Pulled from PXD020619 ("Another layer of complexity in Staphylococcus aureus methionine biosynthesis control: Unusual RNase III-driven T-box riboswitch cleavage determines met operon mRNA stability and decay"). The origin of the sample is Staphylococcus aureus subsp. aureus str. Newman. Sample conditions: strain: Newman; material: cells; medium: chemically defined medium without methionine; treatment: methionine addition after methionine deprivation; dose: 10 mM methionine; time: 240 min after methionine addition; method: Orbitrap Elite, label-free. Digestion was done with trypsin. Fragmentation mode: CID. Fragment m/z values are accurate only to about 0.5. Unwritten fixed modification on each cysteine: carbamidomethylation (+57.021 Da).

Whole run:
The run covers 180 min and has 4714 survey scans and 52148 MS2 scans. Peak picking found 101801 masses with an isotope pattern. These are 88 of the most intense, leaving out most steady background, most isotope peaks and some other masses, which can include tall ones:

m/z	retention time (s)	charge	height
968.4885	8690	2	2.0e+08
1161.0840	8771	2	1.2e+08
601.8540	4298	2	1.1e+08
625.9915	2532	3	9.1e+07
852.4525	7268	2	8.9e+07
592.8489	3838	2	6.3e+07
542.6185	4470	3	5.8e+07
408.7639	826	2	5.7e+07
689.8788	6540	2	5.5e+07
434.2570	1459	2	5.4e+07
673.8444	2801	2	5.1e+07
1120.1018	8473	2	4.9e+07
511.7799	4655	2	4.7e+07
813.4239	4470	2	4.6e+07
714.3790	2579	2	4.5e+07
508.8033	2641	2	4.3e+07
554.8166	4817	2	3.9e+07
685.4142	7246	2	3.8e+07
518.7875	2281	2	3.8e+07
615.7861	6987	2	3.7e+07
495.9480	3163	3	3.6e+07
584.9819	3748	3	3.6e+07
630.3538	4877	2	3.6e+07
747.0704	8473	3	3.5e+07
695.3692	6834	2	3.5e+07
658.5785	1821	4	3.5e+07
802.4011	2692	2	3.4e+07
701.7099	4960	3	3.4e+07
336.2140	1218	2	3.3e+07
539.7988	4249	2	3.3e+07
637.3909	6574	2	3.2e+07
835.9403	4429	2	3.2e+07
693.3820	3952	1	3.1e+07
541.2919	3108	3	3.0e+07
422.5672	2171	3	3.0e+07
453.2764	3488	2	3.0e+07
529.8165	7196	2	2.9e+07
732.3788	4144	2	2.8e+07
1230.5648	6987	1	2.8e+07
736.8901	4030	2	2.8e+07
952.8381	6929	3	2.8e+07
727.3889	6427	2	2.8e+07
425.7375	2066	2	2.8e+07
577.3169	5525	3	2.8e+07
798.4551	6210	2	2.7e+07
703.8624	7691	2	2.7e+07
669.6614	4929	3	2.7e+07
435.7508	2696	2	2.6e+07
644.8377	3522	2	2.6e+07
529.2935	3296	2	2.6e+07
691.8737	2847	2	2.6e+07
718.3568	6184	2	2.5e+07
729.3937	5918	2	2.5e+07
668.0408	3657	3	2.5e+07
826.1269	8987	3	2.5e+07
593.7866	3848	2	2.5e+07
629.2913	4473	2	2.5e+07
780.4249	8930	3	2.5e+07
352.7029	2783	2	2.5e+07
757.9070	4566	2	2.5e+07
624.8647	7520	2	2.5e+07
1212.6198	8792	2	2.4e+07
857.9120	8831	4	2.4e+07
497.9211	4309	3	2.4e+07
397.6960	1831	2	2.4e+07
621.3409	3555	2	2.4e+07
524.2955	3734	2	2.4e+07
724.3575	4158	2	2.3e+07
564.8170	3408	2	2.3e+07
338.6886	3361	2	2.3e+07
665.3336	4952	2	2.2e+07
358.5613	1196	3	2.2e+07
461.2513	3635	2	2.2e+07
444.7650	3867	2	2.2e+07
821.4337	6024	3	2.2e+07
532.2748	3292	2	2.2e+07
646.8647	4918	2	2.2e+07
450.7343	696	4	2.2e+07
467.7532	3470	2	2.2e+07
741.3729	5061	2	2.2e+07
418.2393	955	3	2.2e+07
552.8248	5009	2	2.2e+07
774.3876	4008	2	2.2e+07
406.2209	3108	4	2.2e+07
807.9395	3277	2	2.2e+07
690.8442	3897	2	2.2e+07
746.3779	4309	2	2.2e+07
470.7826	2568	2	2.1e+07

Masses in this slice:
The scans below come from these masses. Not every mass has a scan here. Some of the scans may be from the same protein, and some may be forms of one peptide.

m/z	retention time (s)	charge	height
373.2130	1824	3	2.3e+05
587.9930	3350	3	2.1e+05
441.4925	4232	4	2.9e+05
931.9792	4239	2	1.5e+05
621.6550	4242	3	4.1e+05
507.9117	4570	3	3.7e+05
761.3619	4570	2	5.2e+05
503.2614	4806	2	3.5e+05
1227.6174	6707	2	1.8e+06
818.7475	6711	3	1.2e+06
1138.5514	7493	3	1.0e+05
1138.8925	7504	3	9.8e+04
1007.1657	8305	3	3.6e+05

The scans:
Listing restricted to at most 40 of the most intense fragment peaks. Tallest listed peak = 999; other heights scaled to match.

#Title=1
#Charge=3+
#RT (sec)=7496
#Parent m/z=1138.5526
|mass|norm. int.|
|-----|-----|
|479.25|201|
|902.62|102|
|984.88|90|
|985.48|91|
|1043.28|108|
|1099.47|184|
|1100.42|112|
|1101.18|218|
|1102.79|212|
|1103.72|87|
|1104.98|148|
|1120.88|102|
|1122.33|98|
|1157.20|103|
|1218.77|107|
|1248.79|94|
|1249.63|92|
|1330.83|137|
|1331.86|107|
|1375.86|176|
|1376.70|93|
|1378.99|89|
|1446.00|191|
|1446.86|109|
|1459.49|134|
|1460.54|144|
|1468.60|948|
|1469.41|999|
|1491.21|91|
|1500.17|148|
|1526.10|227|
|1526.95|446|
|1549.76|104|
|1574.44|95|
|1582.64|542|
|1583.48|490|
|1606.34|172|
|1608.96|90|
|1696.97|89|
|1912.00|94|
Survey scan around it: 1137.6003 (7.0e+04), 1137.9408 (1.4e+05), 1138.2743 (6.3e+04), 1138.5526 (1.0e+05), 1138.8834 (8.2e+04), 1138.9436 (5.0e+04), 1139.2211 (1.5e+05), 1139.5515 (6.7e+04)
Call: LHLDPASYSDEFKTNSYDLDSIDEIEVIGK, probability 90%
Source protein: Phage repressor (NWMN_1812, A0A0H3K9C9)
Marked peaks:
- 479.25: b4
- 902.62: y8
- 984.88: b17++ or b9
- 1099.47: b19++ or b10
- 1101.18: y29+++
- 1102.79: y10
- 1103.72: y10 isotope
- 1330.83: y12
- 1331.86: y12 isotope
- 1378.99: b24++
- 1446.00: y13
- 1446.86: y13 isotope
- 1459.49: y26-H2O++
- 1468.60: y26++
- 1500.17: b26++
- 1526.10: y27++
- 1582.64: y28++
- 1608.96: y14

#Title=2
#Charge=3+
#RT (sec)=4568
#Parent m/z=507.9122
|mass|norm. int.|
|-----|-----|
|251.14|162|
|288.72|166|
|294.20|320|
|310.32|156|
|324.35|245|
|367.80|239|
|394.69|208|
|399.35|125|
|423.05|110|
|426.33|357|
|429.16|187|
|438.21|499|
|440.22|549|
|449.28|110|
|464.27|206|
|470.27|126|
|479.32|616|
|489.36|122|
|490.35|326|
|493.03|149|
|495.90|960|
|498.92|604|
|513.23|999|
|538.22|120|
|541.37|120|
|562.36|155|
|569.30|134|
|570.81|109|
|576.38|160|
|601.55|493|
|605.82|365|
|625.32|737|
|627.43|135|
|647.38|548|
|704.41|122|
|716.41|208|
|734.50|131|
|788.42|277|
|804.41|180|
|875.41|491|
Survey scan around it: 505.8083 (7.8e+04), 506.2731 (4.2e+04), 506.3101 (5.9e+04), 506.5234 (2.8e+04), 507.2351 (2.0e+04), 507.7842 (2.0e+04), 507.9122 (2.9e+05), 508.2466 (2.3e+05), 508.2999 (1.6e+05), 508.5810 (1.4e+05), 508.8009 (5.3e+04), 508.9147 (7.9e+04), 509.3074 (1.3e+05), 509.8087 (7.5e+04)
Call: LHLDPASYSDEFK, probability 99%
Source protein: Phage repressor (NWMN_1812, A0A0H3K9C9)
Marked peaks:
- 251.14: b2
- 288.72: b5++
- 294.20: y2
- 324.35: b6++
- 367.80: b7++
- 394.69: y6++
- 438.21: y7++
- 440.22: b8-H2O++
- 449.28: b8++
- 470.27: y12+++
- 479.32: b4
- 493.03: b9++
- 538.22: y4
- 541.37: b10-H2O++
- 570.81: y10-H2O++
- 576.38: b5
- 605.82: b11-H2O++
- 625.32: y5
- 627.43: y11-H2O++
- 647.38: b6
- 716.41: b7-H2O
- 734.50: b7
- 788.42: y6
- 875.41: y7

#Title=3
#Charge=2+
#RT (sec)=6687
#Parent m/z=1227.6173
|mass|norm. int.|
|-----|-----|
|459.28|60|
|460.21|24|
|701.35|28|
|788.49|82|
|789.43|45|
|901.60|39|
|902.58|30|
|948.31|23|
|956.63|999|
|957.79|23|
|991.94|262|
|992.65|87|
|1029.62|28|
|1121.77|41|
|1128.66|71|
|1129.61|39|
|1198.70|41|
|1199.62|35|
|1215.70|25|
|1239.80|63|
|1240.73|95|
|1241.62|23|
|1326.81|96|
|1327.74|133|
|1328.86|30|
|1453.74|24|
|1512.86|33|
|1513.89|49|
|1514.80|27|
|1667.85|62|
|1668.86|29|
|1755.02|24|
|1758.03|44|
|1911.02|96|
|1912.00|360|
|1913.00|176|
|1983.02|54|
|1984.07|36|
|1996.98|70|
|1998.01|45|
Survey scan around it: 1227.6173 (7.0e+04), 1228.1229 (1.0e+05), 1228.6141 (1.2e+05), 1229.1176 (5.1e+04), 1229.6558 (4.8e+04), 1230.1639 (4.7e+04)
Call: VNCVAPGPFWSPLQISGGQPQSK, probability 90%
Source protein: Oxidoreductase, short chain dehydrogenase/reductase family protein (NWMN_2229, A0A0H3KEP6)
Marked peaks:
- 459.28: y4
- 460.21: y4 isotope
- 701.35: y7
- 788.49: y8
- 789.43: y8 isotope
- 901.60: y9
- 991.94: y19++
- 1029.62: y10
- 1128.66: b10
- 1129.61: b10 isotope
- 1198.70: b11-NH3
- 1199.62: b11-NH3 isotope
- 1215.70: b11
- 1239.80: y12
- 1326.81: y13
- 1512.86: y14
- 1911.02: y18

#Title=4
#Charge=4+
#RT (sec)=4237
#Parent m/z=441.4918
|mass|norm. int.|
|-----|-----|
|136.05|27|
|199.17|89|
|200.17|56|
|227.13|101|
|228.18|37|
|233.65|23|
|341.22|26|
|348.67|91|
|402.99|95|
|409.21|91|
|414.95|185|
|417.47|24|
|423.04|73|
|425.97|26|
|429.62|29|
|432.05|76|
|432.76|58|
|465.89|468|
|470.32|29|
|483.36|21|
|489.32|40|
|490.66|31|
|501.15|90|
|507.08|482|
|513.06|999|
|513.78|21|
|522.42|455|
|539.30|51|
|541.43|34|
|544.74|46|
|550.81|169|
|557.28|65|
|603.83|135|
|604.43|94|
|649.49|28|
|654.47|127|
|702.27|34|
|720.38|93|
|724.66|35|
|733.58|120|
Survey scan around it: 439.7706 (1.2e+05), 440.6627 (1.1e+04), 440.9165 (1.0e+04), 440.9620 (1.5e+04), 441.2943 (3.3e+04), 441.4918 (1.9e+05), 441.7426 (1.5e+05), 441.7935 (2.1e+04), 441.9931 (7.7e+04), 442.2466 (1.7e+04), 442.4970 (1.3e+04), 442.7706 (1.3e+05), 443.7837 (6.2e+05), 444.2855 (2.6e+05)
Call: ILAN[+0.9840]GSYIIVHDYRK, probability 95%
Source protein: Phage repressor (NWMN_1812, A0A0H3K9C9)
Marked peaks:
- 136.05: immonium Y
- 199.17: a2
- 227.13: b2
- 233.65: y3++
- 348.67: y8+++
- 402.99: y9+++
- 409.21: y6++
- 465.89: y7++
- 470.32: b5
- 507.08: y13-H2O+++
- 513.06: y13+++
- 522.42: y8++
- 539.30: b6-H2O
- 550.81: y14+++
- 557.28: b6
- 603.83: y9++
- 649.49: b12++
- 702.27: b7-H2O
- 720.38: b7
- 733.58: y12++

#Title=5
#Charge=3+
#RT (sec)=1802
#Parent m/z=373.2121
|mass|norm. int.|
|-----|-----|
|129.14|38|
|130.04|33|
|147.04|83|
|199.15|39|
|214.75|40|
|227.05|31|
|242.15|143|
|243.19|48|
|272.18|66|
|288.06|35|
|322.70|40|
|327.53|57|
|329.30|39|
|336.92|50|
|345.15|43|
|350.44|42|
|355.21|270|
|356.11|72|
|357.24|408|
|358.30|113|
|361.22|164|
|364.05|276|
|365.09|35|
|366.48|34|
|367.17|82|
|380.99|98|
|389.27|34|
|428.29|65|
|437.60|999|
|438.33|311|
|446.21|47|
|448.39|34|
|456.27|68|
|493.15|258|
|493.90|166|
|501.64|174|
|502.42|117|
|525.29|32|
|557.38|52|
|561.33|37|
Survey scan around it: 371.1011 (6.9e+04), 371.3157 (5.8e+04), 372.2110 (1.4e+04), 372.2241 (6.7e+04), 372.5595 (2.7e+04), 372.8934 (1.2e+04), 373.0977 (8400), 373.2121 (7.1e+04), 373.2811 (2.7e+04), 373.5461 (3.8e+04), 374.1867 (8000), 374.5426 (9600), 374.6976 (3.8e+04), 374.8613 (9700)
Call: KLDVSEGTIR, probability 99%
Source protein: Phage repressor (NWMN_1812, A0A0H3K9C9)
Marked peaks:
- 242.15: b2
- 272.18: b5++
- 357.24: b3
- 358.30: b3 isotope
- 367.17: parent-H2O+++
- 389.27: y3
- 438.33: b4-H2O or y8++
- 446.21: y4
- 456.27: b4

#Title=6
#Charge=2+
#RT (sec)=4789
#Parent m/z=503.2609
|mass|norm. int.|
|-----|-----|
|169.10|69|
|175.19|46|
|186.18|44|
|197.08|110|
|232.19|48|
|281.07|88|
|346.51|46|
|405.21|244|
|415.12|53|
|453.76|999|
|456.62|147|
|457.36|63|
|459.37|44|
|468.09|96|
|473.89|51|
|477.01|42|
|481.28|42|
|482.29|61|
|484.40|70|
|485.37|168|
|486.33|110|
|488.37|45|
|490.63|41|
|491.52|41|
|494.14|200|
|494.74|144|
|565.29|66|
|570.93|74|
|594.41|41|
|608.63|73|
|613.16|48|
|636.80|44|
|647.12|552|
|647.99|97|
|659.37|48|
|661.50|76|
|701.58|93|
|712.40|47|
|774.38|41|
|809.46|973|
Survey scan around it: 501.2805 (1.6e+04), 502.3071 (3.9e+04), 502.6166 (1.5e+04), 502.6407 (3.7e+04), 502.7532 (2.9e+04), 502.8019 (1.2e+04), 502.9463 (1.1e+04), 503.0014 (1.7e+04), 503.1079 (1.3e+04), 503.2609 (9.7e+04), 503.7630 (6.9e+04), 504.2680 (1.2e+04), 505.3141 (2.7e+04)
Call: VPPFAFN[+0.9840]GR, probability 98%
Source protein: Phage repressor (NWMN_1812, A0A0H3K9C9)
Marked peaks:
- 169.10: a2
- 175.19: y1
- 197.08: b2
- 232.19: y2
- 405.21: y7++
- 453.76: y8++
- 565.29: y5
- 659.37: b6
- 712.40: y6
- 774.38: b7
- 809.46: y7

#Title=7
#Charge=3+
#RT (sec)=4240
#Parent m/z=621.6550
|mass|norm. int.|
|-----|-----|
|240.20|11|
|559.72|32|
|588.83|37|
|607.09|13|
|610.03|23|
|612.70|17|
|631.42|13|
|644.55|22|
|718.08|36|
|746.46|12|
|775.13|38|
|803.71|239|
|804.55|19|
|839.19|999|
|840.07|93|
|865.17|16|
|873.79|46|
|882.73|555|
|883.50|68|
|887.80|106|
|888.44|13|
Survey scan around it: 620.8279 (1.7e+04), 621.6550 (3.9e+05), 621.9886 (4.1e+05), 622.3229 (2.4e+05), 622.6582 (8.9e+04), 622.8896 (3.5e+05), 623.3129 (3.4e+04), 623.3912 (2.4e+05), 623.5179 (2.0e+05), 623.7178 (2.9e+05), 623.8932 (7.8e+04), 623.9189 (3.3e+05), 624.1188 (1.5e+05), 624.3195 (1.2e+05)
Call: VSAGNFEEVAIDNEKLK, probability 99%
Source protein: Phage repressor (NWMN_1812, A0A0H3K9C9)
Marked peaks:
- 588.83: y16+++
- 631.42: y5
- 644.55: y11++
- 718.08: y12++
- 775.13: y13++
- 803.71: y14++
- 839.19: y15++
- 882.73: y16++

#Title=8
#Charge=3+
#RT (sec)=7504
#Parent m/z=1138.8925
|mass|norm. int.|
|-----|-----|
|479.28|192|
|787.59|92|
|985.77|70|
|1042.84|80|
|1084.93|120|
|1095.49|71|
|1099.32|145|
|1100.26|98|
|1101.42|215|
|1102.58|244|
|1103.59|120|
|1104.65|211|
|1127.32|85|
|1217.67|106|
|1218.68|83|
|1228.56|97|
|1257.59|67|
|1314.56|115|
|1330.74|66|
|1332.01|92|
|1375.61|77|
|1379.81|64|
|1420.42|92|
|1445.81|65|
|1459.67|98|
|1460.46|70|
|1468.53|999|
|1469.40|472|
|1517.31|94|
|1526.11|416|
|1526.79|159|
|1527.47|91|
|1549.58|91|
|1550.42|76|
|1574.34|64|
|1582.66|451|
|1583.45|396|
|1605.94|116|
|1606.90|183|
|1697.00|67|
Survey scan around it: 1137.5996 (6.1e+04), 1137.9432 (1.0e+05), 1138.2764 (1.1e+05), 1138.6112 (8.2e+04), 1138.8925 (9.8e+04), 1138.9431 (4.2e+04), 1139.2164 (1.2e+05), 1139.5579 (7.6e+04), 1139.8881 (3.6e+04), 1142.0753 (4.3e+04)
Compared with scan 1, the neutral mass is about 1.02 Da heavier. The peaks in common include that scan's b4, y10, y12, y13, y26++, y27++, y28++ and y29+++.
Call: LHLDPASYSDEFKTN[+0.9840]SYDLDSIDEIEVIGK, probability 80% or LHLDPASYSDEFKTNSYDLDSIDEIEVIGK with an M+1 precursor, probability 10%
A deamidated peptide is hard to tell from a heavier isotope of the unmodified one.
Source protein: Phage repressor (NWMN_1812, A0A0H3K9C9)
Marked peaks under the best match:
- 479.28: b4
- 787.59: y7
- 985.77: b17++
- 1042.84: b18++
- 1099.32: b19++
- 1101.42: y29+++
- 1102.58: y10
- 1103.59: y10 isotope
- 1217.67: y11
- 1218.68: y11 isotope
- 1228.56: b11
- 1314.56: b23++
- 1330.74: y12
- 1375.61: b12
- 1420.42: y25++
- 1445.81: y13
- 1459.67: y26-H2O++
- 1468.53: y26++
- 1517.31: y27-H2O++
- 1526.11: y27++
- 1549.58: b27++
- 1582.66: y28++

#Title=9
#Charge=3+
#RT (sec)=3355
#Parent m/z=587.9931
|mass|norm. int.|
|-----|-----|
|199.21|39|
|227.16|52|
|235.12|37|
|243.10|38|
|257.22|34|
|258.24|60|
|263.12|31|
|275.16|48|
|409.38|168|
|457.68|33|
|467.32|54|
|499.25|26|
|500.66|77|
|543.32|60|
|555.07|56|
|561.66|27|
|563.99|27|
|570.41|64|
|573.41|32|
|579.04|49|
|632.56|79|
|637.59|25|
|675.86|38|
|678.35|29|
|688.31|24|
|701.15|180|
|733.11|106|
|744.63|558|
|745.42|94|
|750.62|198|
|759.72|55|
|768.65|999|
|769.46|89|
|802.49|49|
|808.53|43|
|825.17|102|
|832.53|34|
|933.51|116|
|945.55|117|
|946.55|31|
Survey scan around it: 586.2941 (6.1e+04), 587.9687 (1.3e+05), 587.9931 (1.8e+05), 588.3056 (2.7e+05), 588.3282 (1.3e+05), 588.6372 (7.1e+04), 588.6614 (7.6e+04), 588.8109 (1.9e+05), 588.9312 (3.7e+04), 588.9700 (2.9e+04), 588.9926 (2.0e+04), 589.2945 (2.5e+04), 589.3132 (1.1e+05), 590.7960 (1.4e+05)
Relative to scan 4, this peptide measures about 0.98 Da lighter. Recurring here: scan 4's b2, y6++ and y12++.
Call: ILANGSYIIVHDYRK, probability 98%
Source protein: Phage repressor (NWMN_1812, A0A0H3K9C9)
Marked peaks:
- 199.21: a2
- 227.16: b2
- 409.38: y6++
- 675.86: y11++
- 733.11: y12++
- 768.65: y13++
- 808.53: b14++
- 825.17: y14++
- 832.53: b8
- 945.55: b9
- 946.55: b9 isotope

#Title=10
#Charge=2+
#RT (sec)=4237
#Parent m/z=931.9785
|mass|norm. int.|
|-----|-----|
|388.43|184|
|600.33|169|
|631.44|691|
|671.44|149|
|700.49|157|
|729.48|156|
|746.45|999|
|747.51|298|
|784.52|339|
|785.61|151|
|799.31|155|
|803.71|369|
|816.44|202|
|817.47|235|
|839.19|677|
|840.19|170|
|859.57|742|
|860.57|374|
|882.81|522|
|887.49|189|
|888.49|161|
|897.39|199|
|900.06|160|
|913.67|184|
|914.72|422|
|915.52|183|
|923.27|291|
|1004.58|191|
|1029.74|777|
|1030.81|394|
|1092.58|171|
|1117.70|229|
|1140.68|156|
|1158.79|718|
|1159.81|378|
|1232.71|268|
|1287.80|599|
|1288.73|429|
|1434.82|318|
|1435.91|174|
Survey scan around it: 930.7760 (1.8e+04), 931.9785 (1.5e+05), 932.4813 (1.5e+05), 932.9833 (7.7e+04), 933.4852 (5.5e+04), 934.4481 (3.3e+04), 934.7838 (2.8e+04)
The same neutral mass as scan 7, at another charge and at about the same time. Recurring here: that scan's y5, y14++, y15++ and y16++.
Call: VSAGNFEEVAIDNEKLK, probability 99%
Source protein: Phage repressor (NWMN_1812, A0A0H3K9C9)
Marked peaks:
- 388.43: y3
- 631.44: y5
- 729.48: y6-NH3
- 746.45: y6
- 747.51: y6 isotope
- 803.71: y14++
- 816.44: b8-H2O
- 817.47: b8-NH3
- 839.19: y15++
- 859.57: y7
- 860.57: y7 isotope
- 882.81: y16++
- 913.67: y8-NH3
- 923.27: parent-H2O++
- 1004.58: b10
- 1029.74: y9
- 1030.81: y9 isotope
- 1117.70: b11
- 1140.68: y10-H2O
- 1158.79: y10
- 1159.81: y10 isotope
- 1232.71: b12
- 1287.80: y11
- 1288.73: y11 isotope
- 1434.82: y12
- 1435.91: y12 isotope

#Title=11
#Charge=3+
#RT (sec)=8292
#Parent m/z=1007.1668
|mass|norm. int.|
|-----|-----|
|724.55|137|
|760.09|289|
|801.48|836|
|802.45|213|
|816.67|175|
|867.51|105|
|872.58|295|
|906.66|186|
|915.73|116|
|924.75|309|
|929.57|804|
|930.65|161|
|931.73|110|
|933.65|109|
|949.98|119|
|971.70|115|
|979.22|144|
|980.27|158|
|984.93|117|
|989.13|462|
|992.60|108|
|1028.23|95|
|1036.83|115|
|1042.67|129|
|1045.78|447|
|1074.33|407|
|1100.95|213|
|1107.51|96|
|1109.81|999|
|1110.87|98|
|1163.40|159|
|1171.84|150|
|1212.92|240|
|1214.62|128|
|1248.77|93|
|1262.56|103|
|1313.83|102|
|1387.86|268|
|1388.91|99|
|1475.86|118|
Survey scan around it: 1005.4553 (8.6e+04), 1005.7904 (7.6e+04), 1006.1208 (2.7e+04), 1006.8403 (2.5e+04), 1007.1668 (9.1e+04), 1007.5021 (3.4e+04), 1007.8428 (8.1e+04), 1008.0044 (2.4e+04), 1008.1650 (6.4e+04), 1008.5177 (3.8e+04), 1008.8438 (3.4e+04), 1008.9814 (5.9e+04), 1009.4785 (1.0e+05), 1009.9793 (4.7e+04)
Call: no confident match

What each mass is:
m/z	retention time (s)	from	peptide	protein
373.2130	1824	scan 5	KLDVSEGTIR	Phage repressor (A0A0H3K9C9)
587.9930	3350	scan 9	ILANGSYIIVHDYRK	Phage repressor (A0A0H3K9C9)
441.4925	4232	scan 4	ILAN[+0.9840]GSYIIVHDYRK	Phage repressor (A0A0H3K9C9)
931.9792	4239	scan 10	VSAGNFEEVAIDNEKLK	Phage repressor (A0A0H3K9C9)
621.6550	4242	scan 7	VSAGNFEEVAIDNEKLK	Phage repressor (A0A0H3K9C9)
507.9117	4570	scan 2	LHLDPASYSDEFK	Phage repressor (A0A0H3K9C9)
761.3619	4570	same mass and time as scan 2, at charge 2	LHLDPASYSDEFK	Phage repressor (A0A0H3K9C9)
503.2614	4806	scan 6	VPPFAFN[+0.9840]GR	Phage repressor (A0A0H3K9C9)
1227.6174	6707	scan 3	VNCVAPGPFWSPLQISGGQPQSK	Oxidoreductase, short chain dehydrogenase/reductase family protein (A0A0H3KEP6)
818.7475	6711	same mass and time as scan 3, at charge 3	VNCVAPGPFWSPLQISGGQPQSK	Oxidoreductase, short chain dehydrogenase/reductase family protein (A0A0H3KEP6)
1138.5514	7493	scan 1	LHLDPASYSDEFKTNSYDLDSIDEIEVIGK	Phage repressor (A0A0H3K9C9)
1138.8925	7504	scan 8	LHLDPASYSDEFKTN[+0.9840]SYDLDSIDEIEVIGK (uncertain)	Phage repressor (A0A0H3K9C9)
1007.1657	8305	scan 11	unlabelled	-

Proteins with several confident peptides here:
- Scans 1, 2, 4, 5, 6, 7, 8, 9 and 10: 6 peptides of Phage repressor (NWMN_1812, A0A0H3K9C9). These scans cover residues 24-33, 85-110, 128-142 and 174-203 of its 212 residues.